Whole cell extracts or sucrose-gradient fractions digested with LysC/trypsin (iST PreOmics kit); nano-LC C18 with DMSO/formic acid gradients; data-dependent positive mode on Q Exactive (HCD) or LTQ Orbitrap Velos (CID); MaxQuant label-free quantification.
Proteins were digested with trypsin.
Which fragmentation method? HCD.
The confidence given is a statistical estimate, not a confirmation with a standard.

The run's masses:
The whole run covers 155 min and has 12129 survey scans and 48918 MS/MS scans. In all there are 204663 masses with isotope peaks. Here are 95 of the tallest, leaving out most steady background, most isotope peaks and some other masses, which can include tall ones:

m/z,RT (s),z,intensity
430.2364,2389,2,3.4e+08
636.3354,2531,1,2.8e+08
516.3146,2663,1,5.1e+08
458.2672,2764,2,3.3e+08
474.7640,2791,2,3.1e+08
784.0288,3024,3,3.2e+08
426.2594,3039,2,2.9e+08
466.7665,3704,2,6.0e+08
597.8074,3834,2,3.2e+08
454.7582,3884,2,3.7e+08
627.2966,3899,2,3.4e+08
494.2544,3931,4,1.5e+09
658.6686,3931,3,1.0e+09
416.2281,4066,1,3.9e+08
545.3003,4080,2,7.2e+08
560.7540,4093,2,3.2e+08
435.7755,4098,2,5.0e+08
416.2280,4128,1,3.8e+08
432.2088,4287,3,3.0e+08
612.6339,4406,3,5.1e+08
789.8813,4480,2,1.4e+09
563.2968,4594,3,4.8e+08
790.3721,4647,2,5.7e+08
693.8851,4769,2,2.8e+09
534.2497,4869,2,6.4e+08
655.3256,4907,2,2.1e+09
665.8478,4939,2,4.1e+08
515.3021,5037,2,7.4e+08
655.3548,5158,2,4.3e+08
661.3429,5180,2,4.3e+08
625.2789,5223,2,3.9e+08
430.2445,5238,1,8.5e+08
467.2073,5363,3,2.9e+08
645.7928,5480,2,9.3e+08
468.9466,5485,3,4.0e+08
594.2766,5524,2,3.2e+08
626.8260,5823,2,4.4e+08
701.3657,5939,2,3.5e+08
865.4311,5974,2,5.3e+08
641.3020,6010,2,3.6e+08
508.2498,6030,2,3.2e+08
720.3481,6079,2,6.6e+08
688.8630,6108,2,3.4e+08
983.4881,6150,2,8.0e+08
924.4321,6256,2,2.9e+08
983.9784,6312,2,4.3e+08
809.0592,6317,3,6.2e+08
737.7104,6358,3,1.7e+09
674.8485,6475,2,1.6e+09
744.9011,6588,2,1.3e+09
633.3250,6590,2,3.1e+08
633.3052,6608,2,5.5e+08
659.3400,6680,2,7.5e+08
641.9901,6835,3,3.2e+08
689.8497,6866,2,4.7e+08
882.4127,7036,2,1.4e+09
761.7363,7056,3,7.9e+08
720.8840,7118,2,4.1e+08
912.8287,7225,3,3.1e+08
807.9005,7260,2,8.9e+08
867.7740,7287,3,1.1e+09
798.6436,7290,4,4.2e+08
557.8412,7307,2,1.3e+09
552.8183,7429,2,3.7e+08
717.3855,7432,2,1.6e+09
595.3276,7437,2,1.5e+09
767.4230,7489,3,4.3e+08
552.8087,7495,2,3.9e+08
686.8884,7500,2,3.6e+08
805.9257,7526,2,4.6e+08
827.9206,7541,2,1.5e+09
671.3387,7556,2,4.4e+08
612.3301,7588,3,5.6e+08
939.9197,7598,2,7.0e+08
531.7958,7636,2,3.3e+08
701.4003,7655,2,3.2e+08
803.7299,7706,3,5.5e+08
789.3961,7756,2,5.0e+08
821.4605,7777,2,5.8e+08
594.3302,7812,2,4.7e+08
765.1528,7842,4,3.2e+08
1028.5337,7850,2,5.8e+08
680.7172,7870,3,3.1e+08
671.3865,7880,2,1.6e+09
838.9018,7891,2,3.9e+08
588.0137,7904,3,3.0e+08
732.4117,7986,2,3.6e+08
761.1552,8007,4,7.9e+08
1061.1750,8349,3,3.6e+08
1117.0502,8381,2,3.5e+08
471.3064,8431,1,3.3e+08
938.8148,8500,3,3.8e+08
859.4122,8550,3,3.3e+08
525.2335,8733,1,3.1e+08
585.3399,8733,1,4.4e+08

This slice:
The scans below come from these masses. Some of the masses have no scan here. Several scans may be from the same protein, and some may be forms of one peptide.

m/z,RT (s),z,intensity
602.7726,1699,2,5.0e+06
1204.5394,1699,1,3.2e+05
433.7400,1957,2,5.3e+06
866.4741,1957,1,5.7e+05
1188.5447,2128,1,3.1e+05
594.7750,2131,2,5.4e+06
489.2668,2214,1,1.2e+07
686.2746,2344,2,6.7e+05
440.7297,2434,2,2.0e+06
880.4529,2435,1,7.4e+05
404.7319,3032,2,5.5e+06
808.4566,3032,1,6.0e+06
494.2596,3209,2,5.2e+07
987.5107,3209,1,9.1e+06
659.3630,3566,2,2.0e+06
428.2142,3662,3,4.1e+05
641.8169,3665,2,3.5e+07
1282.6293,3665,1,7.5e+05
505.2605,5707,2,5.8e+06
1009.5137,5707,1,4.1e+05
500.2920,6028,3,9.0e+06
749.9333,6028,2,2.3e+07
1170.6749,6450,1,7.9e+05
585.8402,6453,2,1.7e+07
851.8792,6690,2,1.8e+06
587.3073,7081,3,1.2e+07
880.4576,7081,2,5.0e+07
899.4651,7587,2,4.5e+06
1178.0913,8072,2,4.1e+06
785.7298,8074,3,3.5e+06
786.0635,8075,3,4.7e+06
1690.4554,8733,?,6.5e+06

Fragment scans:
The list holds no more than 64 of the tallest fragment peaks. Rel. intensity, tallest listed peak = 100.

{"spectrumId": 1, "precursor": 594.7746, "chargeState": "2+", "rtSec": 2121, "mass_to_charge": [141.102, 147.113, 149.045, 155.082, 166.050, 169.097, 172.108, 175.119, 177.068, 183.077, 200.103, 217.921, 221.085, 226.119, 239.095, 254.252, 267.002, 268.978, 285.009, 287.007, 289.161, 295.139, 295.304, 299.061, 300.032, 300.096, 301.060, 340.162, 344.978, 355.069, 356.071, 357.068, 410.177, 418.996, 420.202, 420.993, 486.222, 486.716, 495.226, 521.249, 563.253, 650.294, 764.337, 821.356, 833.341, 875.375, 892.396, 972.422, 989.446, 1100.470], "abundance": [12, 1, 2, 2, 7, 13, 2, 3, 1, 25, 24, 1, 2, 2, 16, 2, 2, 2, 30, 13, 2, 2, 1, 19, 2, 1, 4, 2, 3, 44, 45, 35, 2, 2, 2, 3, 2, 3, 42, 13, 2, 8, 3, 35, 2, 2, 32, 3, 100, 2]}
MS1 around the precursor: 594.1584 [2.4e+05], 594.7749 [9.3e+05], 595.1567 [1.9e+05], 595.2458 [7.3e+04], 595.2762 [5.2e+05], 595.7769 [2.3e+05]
Matched peaks: 989.446: y9+, 495.226: y9++, 821.356: y7+, 892.396: y8+, 183.077: b2-NH3+, 200.103: b2+, 169.097: internal PA, 521.249: y4+, 141.102: internal PA-CO, 650.294: y5+, 972.422: y9-NH3+, 486.716: y9-NH3++, 764.337: y6+, 175.119: y1+, 226.119: internal QP, 1100.470: y10-NH3+, 420.202: y3+, 340.162: internal PAGN, 875.375: y8-NH3+, 289.161: y2+, 486.222: y9-H2O++, 172.108: a2+
Likeliest peptide: AQPAGNETMNR [99%]
Protein: Putative K(+)-stimulated pyrophosphate-energized sodium pump (ppa, Q6MMC1)

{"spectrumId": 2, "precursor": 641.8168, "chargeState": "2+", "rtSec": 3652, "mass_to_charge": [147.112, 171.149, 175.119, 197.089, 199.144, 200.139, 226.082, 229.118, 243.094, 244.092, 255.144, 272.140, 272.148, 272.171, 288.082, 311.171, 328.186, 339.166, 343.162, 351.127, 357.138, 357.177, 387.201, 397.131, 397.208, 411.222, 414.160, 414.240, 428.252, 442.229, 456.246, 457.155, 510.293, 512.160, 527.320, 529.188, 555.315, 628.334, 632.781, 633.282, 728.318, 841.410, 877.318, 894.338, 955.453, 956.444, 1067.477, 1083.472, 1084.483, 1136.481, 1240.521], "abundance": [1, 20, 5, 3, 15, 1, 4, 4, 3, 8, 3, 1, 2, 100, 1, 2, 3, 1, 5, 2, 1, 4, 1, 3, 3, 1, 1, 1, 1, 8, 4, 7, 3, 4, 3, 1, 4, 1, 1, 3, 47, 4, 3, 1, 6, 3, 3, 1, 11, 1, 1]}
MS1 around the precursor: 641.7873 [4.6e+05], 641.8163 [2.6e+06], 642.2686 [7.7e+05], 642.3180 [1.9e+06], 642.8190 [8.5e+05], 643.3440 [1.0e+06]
Matched peaks: 272.171: y2+, 728.318: y6+, 171.149: a2+, 199.144: b2+, 1084.483: y9+, 244.092: internal EN, 442.229: b4+, 457.155: internal PEDD, 955.453: y8+, 175.119: y1+, 343.162: internal VEN, 226.082: internal EN-H2O, 841.410: y7+, 456.246: internal VENI, 229.118: internal VE, 357.177: internal ENI, 555.315: b5+, 328.186: b3+, 527.320: a5+, 255.144: y2-NH3+, 339.166: internal ENI-H2O, 387.201: y3+
Likeliest peptide: VVENIPEDDPR [99%]
Protein: Putative K(+)-stimulated pyrophosphate-energized sodium pump (ppa, Q6MMC1)

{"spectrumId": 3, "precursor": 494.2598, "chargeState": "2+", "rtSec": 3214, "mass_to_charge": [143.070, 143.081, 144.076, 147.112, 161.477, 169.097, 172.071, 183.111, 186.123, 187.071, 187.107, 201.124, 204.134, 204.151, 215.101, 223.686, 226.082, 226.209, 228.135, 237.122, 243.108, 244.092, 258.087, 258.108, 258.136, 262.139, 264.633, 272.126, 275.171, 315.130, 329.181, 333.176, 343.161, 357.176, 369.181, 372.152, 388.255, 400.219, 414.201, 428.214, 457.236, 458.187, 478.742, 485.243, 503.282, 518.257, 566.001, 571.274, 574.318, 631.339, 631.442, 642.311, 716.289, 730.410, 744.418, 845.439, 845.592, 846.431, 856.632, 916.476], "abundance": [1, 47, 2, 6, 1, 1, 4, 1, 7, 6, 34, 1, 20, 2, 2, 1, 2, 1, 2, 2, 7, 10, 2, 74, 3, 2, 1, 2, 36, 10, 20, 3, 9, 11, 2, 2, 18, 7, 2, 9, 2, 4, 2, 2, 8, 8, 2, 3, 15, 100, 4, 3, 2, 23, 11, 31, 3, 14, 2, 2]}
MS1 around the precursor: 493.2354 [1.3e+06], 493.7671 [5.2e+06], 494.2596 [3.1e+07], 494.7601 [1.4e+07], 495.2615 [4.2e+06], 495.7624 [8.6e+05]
Matched peaks: 631.339: y7+, 258.108: b3+, 143.081: b2+, 275.171: y3+, 187.107: y2-NH3+, 845.439: y9+, 730.410: y8+, 204.134: y2+, 329.181: a4+, 388.255: y4+, 574.318: y6+, 357.176: b4+, 244.092: internal GAD, 343.161: internal ADVG, 503.282: y5+, 186.123: y2-H2O+, 147.112: y1+, 187.071: internal AD, 215.101: internal DV, 228.135: internal VGA, 272.126: internal DVG, 916.476: y10+, 414.201: b5+
Likeliest peptide: AADVGADIAGK [99%]
Protein: Putative K(+)-stimulated pyrophosphate-energized sodium pump (ppa, Q6MMC1)

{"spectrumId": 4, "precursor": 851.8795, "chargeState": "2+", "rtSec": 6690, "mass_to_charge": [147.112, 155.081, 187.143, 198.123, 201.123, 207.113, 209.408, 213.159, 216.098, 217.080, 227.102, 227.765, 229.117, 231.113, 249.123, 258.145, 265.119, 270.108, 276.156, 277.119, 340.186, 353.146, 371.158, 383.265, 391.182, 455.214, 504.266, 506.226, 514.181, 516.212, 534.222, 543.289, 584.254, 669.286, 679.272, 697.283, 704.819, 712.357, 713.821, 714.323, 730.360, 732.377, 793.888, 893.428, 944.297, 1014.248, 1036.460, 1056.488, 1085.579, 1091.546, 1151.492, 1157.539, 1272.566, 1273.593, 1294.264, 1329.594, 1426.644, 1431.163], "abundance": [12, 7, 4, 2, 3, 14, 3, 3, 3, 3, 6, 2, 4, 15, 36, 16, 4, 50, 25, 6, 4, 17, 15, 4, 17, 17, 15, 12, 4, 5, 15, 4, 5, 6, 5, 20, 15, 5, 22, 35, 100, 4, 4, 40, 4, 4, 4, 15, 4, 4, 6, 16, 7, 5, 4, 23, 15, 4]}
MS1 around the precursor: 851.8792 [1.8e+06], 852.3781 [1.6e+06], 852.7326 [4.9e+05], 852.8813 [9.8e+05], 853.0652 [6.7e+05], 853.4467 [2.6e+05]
Matched peaks: 730.360: y6+, 270.108: internal PGD, 893.428: y7+, 249.123: a2+, 714.323: y12++ isotope, 276.156: y2+, 1329.594: y11+, 713.821: y12++, 697.283: internal PGDTYY, 391.182: y3+, 455.214: internal PEID, 258.145: y2-H2O+, 1157.539: y9+, 1056.488: y8+, 1426.644: y12+, 371.158: internal PGDT, 704.819: y12-H2O++, 534.222: internal PGDTY, 504.266: y4+, 147.112: y1+, 155.081: internal PG, 1272.566: y10+, 227.102: internal PE, 277.119: b2+, 712.357: y6-H2O+, 584.254: internal PEIDE, 265.119: internal TY, 340.186: internal PEI, 229.117: internal ID, 217.080: internal DT, 201.123: internal ID-CO
Likeliest peptide: EFPGDTYYPEIDEK [99%]
Protein: Dihydrofolate reductase (folA, Q6MID1)

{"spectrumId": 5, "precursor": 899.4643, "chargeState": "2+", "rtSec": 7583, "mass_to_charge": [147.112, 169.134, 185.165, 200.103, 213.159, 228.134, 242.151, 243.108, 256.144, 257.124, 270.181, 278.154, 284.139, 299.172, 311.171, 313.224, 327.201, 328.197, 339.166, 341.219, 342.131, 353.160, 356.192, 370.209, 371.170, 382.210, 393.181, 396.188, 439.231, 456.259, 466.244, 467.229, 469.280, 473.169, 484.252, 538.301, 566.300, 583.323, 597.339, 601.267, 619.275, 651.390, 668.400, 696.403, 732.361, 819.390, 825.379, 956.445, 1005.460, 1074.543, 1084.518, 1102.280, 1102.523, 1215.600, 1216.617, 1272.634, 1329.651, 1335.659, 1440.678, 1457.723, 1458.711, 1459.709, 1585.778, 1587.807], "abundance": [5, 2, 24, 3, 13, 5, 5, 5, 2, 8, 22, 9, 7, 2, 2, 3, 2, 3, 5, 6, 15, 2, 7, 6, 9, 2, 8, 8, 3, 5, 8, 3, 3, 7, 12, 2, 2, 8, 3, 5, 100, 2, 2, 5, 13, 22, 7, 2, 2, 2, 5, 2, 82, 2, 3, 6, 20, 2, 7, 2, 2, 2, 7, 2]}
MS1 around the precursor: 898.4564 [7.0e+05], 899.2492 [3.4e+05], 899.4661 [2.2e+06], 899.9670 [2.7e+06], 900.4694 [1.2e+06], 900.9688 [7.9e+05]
Matched peaks: 619.275: y5+, 1102.523: y9+, 185.165: a2+, 270.181: b3+, 819.390: y7+, 1329.651: y12+, 342.131: internal PED, 732.361: y6+, 213.159: b2+, 484.252: internal LPWS, 371.170: internal PWS, 278.154: y2+, 257.124: internal GAQ, 393.181: y3+, 583.323: b7+, 1440.678: y13-NH3+, 1585.778: y15+, 473.169: internal PEDM, 284.139: internal PW, 356.192: internal QGGL, 1272.634: y11+, 341.219: b4+, 370.209: internal IGAQ, 228.134: internal GGL, 1084.518: y9-H2O+, 601.267: y5-H2O+, 696.403: b8+, 243.108: internal QGG, 147.112: y1+, 242.151: internal IGA, 469.280: b5+, 200.103: internal AQ, 313.224: a4+, 1215.600: y10+, 353.160: internal PWS-H2O, 566.300: b7-NH3+, 1005.460: y8+, 256.144: internal PW-CO, 1457.723: y13+
Likeliest peptide: VIGAQGGLPWSLPEDMK [99%]
Protein: Dihydrofolate reductase (folA, Q6MID1)

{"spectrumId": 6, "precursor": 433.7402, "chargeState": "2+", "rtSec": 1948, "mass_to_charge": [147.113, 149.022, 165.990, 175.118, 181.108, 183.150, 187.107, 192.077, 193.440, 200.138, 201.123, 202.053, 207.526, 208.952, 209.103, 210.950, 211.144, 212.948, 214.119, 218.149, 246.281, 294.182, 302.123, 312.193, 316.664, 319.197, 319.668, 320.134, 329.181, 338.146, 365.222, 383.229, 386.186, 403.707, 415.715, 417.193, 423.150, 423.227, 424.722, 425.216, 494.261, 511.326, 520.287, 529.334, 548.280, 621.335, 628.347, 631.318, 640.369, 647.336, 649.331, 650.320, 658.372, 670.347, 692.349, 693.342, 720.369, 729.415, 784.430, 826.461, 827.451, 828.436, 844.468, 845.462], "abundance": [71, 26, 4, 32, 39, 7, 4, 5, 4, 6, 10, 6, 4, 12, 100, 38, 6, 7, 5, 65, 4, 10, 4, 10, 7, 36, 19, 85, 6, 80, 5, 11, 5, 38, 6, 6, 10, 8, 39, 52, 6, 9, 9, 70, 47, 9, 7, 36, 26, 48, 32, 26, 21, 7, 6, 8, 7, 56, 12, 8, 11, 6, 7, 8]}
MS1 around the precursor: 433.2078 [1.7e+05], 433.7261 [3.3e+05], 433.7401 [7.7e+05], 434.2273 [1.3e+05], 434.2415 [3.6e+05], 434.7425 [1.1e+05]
Matched peaks: 209.103: b2+, 320.134: b3-H2O+, 338.146: b3+, 147.113: y1+, 529.334: y5+, 218.149: y2+, 729.415: y7+, 548.280: b5+, 181.108: a2+, 631.318: b6-H2O+, 319.197: y3+, 649.331: b6+, 640.369: y6-H2O+, 658.372: y6+, 383.229: internal PLTA, 312.193: internal PLT, 294.182: internal PLT-H2O, 201.123: y2-NH3+, 621.335: a6+, 511.326: y5-H2O+, 520.287: a5+, 183.150: internal PL-CO, 720.369: b7+, 417.193: b4-H2O+, 211.144: internal PL, 200.138: y2-H2O+
Likeliest peptide: HAEPLTAK [99%]
Protein: Dihydrofolate reductase (folA, Q6MID1)

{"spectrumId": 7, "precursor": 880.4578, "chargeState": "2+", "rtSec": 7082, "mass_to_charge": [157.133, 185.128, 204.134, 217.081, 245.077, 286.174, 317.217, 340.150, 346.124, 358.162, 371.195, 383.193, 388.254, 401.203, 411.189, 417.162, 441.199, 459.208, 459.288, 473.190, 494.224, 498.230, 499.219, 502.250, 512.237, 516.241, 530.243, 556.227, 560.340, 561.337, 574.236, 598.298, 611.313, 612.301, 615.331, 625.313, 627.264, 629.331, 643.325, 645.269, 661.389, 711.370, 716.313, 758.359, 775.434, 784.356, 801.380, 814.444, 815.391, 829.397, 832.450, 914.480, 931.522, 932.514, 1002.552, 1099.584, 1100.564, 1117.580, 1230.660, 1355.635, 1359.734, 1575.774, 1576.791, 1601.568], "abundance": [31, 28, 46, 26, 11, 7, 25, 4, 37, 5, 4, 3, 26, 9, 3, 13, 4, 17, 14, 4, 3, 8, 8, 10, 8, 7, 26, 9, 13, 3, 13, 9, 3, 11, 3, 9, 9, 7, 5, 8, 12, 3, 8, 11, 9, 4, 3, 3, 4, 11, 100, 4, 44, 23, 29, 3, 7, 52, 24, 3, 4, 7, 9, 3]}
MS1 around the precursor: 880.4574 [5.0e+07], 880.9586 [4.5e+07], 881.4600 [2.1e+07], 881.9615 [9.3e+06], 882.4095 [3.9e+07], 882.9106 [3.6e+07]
Matched peaks: 832.450: y9+, 1117.580: y12+, 204.134: y2+, 931.522: y10+, 346.124: internal TDE, 157.133: a2+, 1002.552: y11+, 185.128: b2+, 530.243: b5+, 388.254: y4+, 217.081: internal TD, 317.217: y3+, 1230.660: y13+, 459.208: internal ITDE, 459.288: y5+, 560.340: y6+, 661.389: y7+, 829.397: b8+, 758.359: b7+, 245.077: internal DE, 502.250: a5+, 625.313: b6-H2O+, 775.434: y8+, 401.203: b4+, 512.237: b5-H2O+, 1100.564: y12-NH3+, 1575.774: y16+, 286.174: b3+, 358.162: internal DEL, 643.325: b6+, 473.190: internal DELD, 914.480: y10-NH3+, 1359.734: y14+, 340.150: internal DEL-H2O, 383.193: b4-H2O+, 814.444: y9-H2O+, 615.331: a6+, 1099.584: y12-H2O+, 1355.635: b14-NH3+
Likeliest peptide: AITDELDAVGNTTAAIGK [99%]
Protein: Putative K(+)-stimulated pyrophosphate-energized sodium pump (ppa, Q6MMC1)

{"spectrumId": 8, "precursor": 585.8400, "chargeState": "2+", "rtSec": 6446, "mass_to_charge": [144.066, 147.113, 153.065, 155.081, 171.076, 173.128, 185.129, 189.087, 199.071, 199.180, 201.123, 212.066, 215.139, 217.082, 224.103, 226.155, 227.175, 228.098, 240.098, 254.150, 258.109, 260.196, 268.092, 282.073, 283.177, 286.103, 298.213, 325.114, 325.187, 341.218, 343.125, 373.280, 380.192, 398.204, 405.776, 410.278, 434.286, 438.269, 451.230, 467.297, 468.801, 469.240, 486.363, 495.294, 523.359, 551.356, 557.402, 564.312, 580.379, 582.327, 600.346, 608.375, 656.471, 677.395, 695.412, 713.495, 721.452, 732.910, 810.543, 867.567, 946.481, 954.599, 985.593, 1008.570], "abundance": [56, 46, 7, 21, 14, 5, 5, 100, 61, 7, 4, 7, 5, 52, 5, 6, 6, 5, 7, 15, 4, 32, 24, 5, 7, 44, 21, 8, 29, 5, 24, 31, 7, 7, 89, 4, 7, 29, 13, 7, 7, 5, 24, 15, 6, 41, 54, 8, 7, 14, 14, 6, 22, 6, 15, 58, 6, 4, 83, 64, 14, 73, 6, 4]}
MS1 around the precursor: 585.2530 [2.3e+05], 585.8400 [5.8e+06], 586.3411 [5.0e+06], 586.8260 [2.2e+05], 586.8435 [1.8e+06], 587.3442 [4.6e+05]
Matched peaks: 189.087: a2+, 405.776: y8++, 810.543: y8+, 954.599: y10+, 867.567: y9+, 199.071: b2-H2O+, 713.495: y7+, 557.402: y5+, 217.082: b2+, 147.113: y1+, 286.103: b3-H2O+, 551.356: internal PGVAIL, 260.196: y2+, 373.280: y3+, 325.187: internal PGVA, 438.269: internal PGVAI, 486.363: y4+, 343.125: b4-H2O+, 656.471: y6+, 155.081: internal GP, 298.213: internal AIL, 254.150: internal PGV, 468.801: y10-H2O++, 199.180: internal IL-CO, 434.286: y9++, 227.175: internal IL, 185.129: internal AI, 341.218: internal GVAI
Likeliest peptide: DTSGPGVAILIK [99%]
Protein: Putative K(+)-stimulated pyrophosphate-energized sodium pump (ppa, Q6MMC1)

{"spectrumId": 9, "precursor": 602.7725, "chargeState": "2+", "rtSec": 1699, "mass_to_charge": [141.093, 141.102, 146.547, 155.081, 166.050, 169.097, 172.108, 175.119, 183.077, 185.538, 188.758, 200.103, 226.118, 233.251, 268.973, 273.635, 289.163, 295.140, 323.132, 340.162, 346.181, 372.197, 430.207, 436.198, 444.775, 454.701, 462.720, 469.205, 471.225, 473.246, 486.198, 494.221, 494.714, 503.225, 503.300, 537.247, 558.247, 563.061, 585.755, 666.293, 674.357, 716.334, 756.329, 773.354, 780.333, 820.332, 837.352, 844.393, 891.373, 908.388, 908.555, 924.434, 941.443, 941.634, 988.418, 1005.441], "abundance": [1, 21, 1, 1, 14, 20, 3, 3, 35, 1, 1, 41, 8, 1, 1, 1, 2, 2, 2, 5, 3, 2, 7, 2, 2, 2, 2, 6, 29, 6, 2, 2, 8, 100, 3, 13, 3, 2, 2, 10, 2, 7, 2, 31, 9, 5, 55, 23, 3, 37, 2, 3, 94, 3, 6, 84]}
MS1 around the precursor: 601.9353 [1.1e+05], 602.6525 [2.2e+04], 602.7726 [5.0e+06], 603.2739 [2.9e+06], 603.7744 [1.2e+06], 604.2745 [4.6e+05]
Against scan 1, the neutral mass is about 16.00 Da heavier. The peaks in common include scan 1's b2+, y1+ and y2+. Moved by the same mass: scan 1's y3+ to 436.198, y4+ to 537.247, y5+ to 666.293, y6+ to 780.333, y7+ to 837.352.
Matched peaks: 503.225: y9++, 941.443: y9-CH4SO+, 1005.441: y9+, 837.352: y7+, 200.103: b2+, 908.388: y8+, 183.077: b2-NH3+, 773.354: y7-CH4SO+, 471.225: y9-CH4SO++, 844.393: y8-CH4SO+, 141.102: internal PA-CO, 169.097: internal PA, 537.247: y4+, 666.293: y5+, 780.333: y6+, 494.714: y9-NH3++, 226.118: internal QP, 716.334: y6-CH4SO+, 473.246: y4-CH4SO+, 469.205: internal PAGNE, 988.418: y9-NH3+, 340.162: internal PAGN, 820.332: y7-NH3+, 175.119: y1+, 558.247: y10-H2O++, 172.108: a2+, 436.198: y3+, 494.221: y9-H2O++, 372.197: y3-CH4SO+, 289.163: y2+, 454.701: y8++
Likeliest peptide: AQPAGNETM[Oxidation]NR [99%]
Protein: Putative K(+)-stimulated pyrophosphate-energized sodium pump (ppa, Q6MMC1)

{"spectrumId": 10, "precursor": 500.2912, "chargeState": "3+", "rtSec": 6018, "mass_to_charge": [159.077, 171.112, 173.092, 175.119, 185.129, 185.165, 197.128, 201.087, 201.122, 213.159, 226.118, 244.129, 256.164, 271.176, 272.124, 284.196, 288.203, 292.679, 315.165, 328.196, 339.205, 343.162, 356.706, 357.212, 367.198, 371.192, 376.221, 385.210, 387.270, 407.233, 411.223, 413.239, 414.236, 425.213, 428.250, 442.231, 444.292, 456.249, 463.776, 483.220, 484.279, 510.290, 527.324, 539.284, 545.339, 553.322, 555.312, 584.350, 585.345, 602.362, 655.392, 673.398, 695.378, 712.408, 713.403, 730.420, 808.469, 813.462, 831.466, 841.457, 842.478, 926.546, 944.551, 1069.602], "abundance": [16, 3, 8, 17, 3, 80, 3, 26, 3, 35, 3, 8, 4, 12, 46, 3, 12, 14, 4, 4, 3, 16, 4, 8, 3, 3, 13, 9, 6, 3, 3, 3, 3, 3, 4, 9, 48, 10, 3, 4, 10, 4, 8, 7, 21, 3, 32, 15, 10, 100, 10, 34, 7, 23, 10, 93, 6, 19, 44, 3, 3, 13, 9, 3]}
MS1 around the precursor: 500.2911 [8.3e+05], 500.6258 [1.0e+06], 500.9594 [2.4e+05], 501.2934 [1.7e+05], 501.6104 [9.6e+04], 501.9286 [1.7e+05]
Matched peaks: 602.362: y6+, 730.420: y8+, 185.165: a2+, 444.292: y4+, 272.124: internal AEA, 831.466: y9+, 213.159: b2+, 673.398: y7+, 555.312: b6+, 201.087: internal AE, 712.408: y8-H2O+, 545.339: y5+, 813.462: y9-H2O+, 175.119: y1+, 343.162: internal AEAA, 159.077: internal TG, 584.350: y6-H2O+, 292.679: y6-H2O++, 926.546: y10-H2O+, 288.203: y2+, 271.176: y2-NH3+, 484.279: b5+, 655.392: y7-H2O+, 385.210: internal EAAL, 944.551: y10+, 173.092: internal AE-CO, 357.212: internal AALT, 527.324: y5-H2O+, 387.270: y3+, 256.164: internal AAL, 315.165: internal GTGV, 356.706: y8-H2O++, 328.196: y7-H2O++, 407.233: y9-H2O++, 284.196: b3+, 171.112: internal VA, 463.776: y10-H2O++, 1069.602: y12-NH3+, 413.239: b4+, 371.192: internal VAEA, 185.129: internal AL
Likeliest peptide: LVAEAALTGAGTGVIR [99%]
Protein: Putative K(+)-stimulated pyrophosphate-energized sodium pump (ppa, Q6MMC1)

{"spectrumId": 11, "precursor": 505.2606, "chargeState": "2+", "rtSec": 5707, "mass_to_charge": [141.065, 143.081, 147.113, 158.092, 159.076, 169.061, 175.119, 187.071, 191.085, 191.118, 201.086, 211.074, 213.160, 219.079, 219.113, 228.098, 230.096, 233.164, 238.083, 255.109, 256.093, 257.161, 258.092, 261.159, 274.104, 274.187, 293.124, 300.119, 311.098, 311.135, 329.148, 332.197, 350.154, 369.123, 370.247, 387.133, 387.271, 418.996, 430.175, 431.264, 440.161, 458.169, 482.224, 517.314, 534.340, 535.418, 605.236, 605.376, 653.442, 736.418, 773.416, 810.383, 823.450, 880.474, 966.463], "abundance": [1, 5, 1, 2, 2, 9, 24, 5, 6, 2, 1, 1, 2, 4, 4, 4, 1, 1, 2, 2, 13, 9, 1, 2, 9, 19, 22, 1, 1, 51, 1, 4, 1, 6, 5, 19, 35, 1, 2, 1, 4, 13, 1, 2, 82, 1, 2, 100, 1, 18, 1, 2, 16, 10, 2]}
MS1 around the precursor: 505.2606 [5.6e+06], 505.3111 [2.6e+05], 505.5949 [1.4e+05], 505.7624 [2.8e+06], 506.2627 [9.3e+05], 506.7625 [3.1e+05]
Matched peaks: 605.376: y5+, 534.340: y4+, 387.271: y3+, 175.119: y1+, 387.133: b4-H2O+, 274.187: y2+, 736.418: y6+, 823.450: y7+, 458.169: b5-H2O+, 256.093: b3-H2O+, 880.474: y8+, 257.161: y2-NH3+, 169.061: b2-H2O+, 274.104: b3+, 191.085: internal SM-CO, 187.071: b2+, 370.247: y3-NH3+, 219.113: internal AF, 219.079: internal SM, 332.197: internal AFL, 517.314: y4-NH3+, 261.159: internal FL, 158.092: y1-NH3+, 191.118: internal AF-CO, 159.076: a2+, 213.160: internal LV, 605.236: b6-H2O+, 233.164: internal FL-CO, 350.154: internal MAF, 431.264: internal AFLV
Likeliest peptide: EGSMAFLVR [99%]
Protein: Putative K(+)-stimulated pyrophosphate-energized sodium pump (ppa, Q6MMC1)

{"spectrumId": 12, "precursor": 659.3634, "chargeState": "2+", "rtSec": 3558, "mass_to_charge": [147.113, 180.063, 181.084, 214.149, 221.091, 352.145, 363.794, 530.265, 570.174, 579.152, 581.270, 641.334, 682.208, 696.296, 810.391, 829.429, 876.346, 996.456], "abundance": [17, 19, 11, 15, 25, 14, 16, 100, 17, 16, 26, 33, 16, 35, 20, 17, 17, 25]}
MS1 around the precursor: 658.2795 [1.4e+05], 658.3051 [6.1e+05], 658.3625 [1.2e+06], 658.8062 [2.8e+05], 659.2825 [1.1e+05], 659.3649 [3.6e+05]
Matched peaks: no assignments
Likeliest peptide: no confident match

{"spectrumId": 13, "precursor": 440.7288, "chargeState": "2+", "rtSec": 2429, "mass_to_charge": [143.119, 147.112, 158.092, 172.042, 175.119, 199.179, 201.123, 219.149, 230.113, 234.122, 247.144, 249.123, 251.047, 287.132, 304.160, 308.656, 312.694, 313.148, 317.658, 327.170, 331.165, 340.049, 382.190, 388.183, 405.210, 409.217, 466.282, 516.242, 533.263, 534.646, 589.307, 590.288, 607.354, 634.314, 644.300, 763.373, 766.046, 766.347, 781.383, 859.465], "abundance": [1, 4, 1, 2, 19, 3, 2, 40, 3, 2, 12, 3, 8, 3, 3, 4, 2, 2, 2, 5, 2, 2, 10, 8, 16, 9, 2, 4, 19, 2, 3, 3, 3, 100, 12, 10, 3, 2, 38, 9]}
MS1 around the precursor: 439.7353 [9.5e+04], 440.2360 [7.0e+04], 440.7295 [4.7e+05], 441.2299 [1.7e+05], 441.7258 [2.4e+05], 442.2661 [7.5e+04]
Matched peaks: 634.314: y5+, 219.149: a2+, 781.383: y6+, 533.263: y4+, 175.119: y1+, 405.210: y3+, 247.144: b2+, 382.190: y6-H2O++, 763.373: y6-H2O+, 388.183: y3-NH3+, 308.656: y5-H2O++, 516.242: y4-NH3+, 230.113: internal TQ, 304.160: y2+, 287.132: y2-NH3+, 249.123: internal FT, 317.658: y5++, 158.092: y1-NH3+
Likeliest peptide: VFTQTER [99%]
Protein: Dihydrofolate reductase (folA, Q6MID1)

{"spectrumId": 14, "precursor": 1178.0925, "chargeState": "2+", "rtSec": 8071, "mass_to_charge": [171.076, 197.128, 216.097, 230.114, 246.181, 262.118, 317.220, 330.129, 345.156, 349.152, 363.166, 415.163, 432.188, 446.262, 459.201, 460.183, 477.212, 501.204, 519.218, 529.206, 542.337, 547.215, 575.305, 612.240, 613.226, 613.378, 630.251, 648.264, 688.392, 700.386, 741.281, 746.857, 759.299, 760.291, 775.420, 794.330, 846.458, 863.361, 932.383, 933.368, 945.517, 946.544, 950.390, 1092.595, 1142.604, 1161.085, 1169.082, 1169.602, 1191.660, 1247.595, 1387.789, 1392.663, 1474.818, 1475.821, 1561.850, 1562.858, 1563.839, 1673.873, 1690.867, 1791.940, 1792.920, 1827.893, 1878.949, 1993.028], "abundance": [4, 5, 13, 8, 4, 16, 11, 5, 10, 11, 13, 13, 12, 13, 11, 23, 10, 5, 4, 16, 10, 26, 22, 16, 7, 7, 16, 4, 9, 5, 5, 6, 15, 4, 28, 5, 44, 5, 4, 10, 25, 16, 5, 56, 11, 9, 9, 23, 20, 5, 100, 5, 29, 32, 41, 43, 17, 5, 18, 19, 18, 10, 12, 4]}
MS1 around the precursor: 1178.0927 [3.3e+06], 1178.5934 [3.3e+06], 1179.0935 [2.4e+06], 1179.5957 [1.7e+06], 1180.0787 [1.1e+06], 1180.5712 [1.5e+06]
Matched peaks: 1387.789: y13+, 1092.595: y10+, 846.458: y8+, 1562.858: y15+ isotope, 1561.850: y15+, 1475.821: y14+ isotope, 1474.818: y14+, 775.420: y7+, 547.215: b5-NH3+, 945.517: y9+, 460.183: b4-NH3+, 575.305: y5+, 1191.660: y11+, 1791.940: y17+, 262.118: internal FN, 446.262: y4+, 363.166: b3+, 216.097: b2+, 1878.949: y18+, 349.152: internal SFN, 317.220: y3+, 459.201: b4-H2O+, 477.212: b4+, 542.337: internal PVVFV, 345.156: b3-H2O+, 688.392: y6+, 1169.082: parent-H2O++, 950.390: b9-H2O+, 197.128: internal PV, 1673.873: y16-NH3+, 330.129: internal EEA, 1392.663: b13-H2O+, 794.330: b7+, 863.361: b8-H2O+, 246.181: y2+, 648.264: b6-NH3+, 1993.028: y19+
Likeliest peptide: QSFNSTESSPVVFVASIEEAVK [99%]
Protein: Dihydrofolate reductase (folA, Q6MID1)

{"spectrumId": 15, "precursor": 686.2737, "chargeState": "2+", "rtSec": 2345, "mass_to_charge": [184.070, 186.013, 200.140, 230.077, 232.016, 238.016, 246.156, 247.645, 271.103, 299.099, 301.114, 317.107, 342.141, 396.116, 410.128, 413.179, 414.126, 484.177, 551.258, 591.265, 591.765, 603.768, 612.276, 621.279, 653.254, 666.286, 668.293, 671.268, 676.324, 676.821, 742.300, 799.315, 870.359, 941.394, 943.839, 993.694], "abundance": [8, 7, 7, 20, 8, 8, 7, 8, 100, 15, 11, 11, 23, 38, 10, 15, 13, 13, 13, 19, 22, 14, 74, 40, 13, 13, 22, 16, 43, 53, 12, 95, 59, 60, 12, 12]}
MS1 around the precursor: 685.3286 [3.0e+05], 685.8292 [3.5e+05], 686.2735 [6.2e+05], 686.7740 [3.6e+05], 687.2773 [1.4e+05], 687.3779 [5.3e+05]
Matched peaks: no assignments
Likeliest peptide: no reliable match

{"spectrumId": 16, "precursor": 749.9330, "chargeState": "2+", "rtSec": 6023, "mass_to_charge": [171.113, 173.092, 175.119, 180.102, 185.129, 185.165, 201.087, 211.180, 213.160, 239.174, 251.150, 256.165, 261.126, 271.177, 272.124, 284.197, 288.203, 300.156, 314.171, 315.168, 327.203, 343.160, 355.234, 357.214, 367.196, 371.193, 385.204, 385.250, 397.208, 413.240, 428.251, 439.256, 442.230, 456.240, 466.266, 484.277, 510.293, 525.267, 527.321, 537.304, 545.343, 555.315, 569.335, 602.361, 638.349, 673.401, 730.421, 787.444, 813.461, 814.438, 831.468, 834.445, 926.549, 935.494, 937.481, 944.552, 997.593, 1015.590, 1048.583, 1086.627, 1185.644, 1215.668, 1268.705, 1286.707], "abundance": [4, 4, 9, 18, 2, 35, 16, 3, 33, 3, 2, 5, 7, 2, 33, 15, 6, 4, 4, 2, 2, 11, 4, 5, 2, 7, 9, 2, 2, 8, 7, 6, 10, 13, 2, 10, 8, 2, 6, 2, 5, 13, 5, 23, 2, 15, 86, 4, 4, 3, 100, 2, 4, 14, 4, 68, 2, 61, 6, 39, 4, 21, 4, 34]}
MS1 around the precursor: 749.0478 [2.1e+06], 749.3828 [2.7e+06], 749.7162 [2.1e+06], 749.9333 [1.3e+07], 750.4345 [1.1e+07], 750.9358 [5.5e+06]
The same neutral mass as scan 10, at another charge and at about the same time. Recurring here: that scan's y1+, y2+, y5+, y6+, y7+, y8+, y9+ and y10+.
Matched peaks: 831.468: y9+, 730.421: y8+, 944.552: y10+, 1015.590: y11+, 1086.627: y12+, 185.165: a2+, 1286.707: y14+, 213.160: b2+, 272.124: internal AEA, 602.361: y6+, 1215.668: y13+, 201.087: internal AE, 673.401: y7+, 284.197: b3+, 555.315: b6+, 343.160: internal AEAA, 484.277: b5+, 175.119: y1+, 413.240: b4+, 371.193: internal VAEA, 527.321: a6+, 288.203: y2+, 357.214: internal AALT, 545.343: y5+, 256.165: internal AAL, 173.092: internal AE-CO, 813.461: y9-H2O+, 171.113: internal VA, 1268.705: y14-H2O+, 926.549: y10-H2O+, 300.156: internal VAE, 814.438: y9-NH3+, 271.177: y2-NH3+, 537.304: b6-H2O+, 466.266: b5-H2O+, 315.168: internal GTGV, 185.129: internal AL
Likeliest peptide: LVAEAALTGAGTGVIR [99%]
Protein: Putative K(+)-stimulated pyrophosphate-energized sodium pump (ppa, Q6MMC1)
Likely co-fragmented peptide: LM[Oxidation]VEQGASDLHITSGAAPYLR (3+), giving 261.126: b2+, 834.445: y8+, 935.494: y9+, 1048.583: y10+, 1185.644: y11+

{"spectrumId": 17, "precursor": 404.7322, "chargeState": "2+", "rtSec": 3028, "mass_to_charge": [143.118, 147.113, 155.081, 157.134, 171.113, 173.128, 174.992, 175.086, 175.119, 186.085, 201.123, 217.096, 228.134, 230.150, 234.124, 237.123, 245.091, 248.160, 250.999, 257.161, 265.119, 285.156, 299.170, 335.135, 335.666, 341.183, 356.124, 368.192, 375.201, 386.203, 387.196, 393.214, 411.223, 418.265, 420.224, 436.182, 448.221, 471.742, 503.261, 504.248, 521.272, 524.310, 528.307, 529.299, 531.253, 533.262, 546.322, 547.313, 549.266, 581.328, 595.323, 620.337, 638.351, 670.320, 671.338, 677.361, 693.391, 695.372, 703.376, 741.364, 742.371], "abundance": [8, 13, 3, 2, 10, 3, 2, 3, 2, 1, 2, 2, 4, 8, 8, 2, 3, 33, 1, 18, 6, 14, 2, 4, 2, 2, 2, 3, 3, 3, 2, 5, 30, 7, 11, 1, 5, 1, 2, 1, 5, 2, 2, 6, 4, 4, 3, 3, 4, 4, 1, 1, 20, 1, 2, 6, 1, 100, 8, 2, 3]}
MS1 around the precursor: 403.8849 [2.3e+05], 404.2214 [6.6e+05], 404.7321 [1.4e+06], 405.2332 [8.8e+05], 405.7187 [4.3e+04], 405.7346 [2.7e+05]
Matched peaks: 695.372: y7+, 248.160: y2+, 411.223: y3+, 638.351: y6+, 257.161: a4+, 285.156: b4+, 147.113: y1+, 171.113: b2+, 230.150: y2-H2O+, 143.118: a2+, 677.361: y7-H2O+, 265.119: internal YT, 393.214: y3-H2O+, 228.134: b3+, 581.328: y5+, 524.310: y4+, 237.123: internal YT-CO, 620.337: y6-H2O+
Likeliest peptide: IGGGIYTK [99%]
Protein: Putative K(+)-stimulated pyrophosphate-energized sodium pump (ppa, Q6MMC1)

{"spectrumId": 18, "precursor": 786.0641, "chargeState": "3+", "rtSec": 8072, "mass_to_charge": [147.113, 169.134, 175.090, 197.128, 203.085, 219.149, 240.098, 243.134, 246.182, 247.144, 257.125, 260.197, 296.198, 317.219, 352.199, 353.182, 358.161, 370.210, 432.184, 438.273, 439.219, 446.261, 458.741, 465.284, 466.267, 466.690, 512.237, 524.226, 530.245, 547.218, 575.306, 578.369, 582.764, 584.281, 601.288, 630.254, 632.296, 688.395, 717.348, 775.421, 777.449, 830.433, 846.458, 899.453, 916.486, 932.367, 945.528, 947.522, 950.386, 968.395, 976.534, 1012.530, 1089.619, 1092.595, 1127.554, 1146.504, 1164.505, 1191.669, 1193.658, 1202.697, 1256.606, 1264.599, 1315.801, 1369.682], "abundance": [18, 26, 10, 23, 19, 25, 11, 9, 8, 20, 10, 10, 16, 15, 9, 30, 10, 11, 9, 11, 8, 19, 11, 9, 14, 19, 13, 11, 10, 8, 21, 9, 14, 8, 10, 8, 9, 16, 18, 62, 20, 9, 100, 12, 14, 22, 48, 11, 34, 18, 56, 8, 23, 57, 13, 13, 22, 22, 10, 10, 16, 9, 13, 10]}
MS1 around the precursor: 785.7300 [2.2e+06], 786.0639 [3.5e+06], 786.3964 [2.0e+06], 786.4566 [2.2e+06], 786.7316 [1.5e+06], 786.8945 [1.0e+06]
Matched peaks: 846.458: y8+, 775.421: y7+, 1092.595: y10+, 945.528: y9+, 950.386: b9-H2O+, 169.134: internal PV-CO, 219.149: internal VF-CO, 197.128: internal PV, 1191.669: y11+, 575.306: y5+, 247.144: internal VF, 446.261: y4+, 968.395: b9+, 147.113: y1+, 688.395: y6+, 296.198: internal PVV, 317.219: y3+, 1146.504: b11-H2O+, 243.134: internal IE, 547.218: b5-NH3+, 246.182: y2+
Likeliest peptide: QSFNSTESSPVVFVASIEEAVK as its M+1 isotope [99%]
Protein: Dihydrofolate reductase (folA, Q6MID1)

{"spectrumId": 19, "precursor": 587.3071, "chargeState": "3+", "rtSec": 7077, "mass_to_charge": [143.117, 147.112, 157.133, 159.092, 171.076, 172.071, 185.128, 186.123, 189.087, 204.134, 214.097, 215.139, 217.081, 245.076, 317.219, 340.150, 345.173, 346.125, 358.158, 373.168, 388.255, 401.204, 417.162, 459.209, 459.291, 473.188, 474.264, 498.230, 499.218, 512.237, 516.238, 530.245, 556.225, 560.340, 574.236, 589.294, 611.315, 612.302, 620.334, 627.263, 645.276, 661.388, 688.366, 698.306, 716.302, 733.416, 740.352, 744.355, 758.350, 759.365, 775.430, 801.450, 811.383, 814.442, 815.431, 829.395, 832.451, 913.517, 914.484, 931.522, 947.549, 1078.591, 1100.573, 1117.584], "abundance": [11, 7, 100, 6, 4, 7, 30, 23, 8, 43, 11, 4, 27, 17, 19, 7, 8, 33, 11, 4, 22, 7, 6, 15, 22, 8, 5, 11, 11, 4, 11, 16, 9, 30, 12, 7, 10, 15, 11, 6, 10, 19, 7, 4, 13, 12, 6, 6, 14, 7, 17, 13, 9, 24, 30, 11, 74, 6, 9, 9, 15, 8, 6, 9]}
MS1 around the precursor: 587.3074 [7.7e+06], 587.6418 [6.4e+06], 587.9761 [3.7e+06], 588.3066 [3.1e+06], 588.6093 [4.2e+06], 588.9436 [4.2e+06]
Same neutral mass as scan 7, at another charge and at about the same time. The peaks in common include that scan's y4+, y5+, y6+, y7+, y8+, y9+, y10+ and y12+.
Matched peaks: 157.133: a2+, 832.451: y9+, 204.134: y2+, 346.125: internal TDE, 185.128: b2+, 815.431: y9-NH3+, 560.340: y6+, 217.081: internal TD, 814.442: y9-H2O+, 186.123: y2-H2O+, 459.291: y5+, 388.255: y4+, 661.388: y7+, 317.219: y3+, 245.076: internal DE, 775.430: y8+, 530.245: b5+, 459.209: internal ITDE, 758.350: b7+, 358.158: internal DEL, 829.395: b8+, 811.383: b8-H2O+, 931.522: y10+, 1117.584: y12+, 189.087: internal TD-CO, 473.188: internal DELD, 340.150: internal DEL-H2O, 172.071: internal GN, 147.112: y1+, 401.204: b4+, 740.352: b7-H2O+, 913.517: y10-H2O+, 512.237: b5-H2O+, 215.139: internal IT
Likeliest peptide: AITDELDAVGNTTAAIGK [99%]
Protein: Putative K(+)-stimulated pyrophosphate-energized sodium pump (ppa, Q6MMC1)

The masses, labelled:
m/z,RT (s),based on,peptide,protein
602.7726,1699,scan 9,AQPAGNETM[Oxidation]NR,ppa
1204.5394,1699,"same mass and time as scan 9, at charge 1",AQPAGNETM[Oxidation]NR,ppa
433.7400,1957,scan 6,HAEPLTAK,folA
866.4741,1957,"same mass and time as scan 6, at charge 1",HAEPLTAK,folA
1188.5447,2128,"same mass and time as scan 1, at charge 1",AQPAGNETMNR,ppa
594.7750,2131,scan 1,AQPAGNETMNR,ppa
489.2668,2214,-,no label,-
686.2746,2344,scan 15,no label,-
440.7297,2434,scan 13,VFTQTER,folA
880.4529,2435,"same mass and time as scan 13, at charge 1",VFTQTER,folA
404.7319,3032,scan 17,IGGGIYTK,ppa
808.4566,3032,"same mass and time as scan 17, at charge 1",IGGGIYTK,ppa
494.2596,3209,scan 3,AADVGADIAGK,ppa
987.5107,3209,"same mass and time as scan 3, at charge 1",AADVGADIAGK,ppa
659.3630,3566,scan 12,no label,-
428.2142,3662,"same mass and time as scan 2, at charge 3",VVENIPEDDPR,ppa
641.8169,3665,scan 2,VVENIPEDDPR,ppa
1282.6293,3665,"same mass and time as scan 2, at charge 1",VVENIPEDDPR,ppa
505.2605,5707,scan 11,EGSMAFLVR,ppa
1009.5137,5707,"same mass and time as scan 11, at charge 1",EGSMAFLVR,ppa
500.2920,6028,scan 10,LVAEAALTGAGTGVIR,ppa
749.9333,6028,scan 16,LVAEAALTGAGTGVIR,ppa
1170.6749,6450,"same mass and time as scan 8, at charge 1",DTSGPGVAILIK,ppa
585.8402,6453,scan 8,DTSGPGVAILIK,ppa
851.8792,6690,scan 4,EFPGDTYYPEIDEK,folA
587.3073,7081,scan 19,AITDELDAVGNTTAAIGK,ppa
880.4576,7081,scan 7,AITDELDAVGNTTAAIGK,ppa
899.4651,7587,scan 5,VIGAQGGLPWSLPEDMK,folA
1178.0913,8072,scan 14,QSFNSTESSPVVFVASIEEAVK,folA
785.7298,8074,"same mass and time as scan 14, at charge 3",QSFNSTESSPVVFVASIEEAVK,folA
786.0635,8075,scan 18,QSFNSTESSPVVFVASIEEAVK as its M+1 isotope,folA
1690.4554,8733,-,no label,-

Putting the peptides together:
- Scans 1, 2, 3, 7, 8, 9, 10, 11, 16, 17 and 19: 8 peptides of Putative K(+)-stimulated pyrophosphate-energized sodium pump (ppa, Q6MMC1). These scans cover residues 30-40, 47-55, 176-205, 358-373, 447-464 and 659-670 of its 688 residues.
- Scans 4, 5, 6, 13, 14 and 18: 5 peptides of Dihydrofolate reductase (folA, Q6MID1). These scans cover residues 14-30, 71-100 and 132-152 of its 169 residues.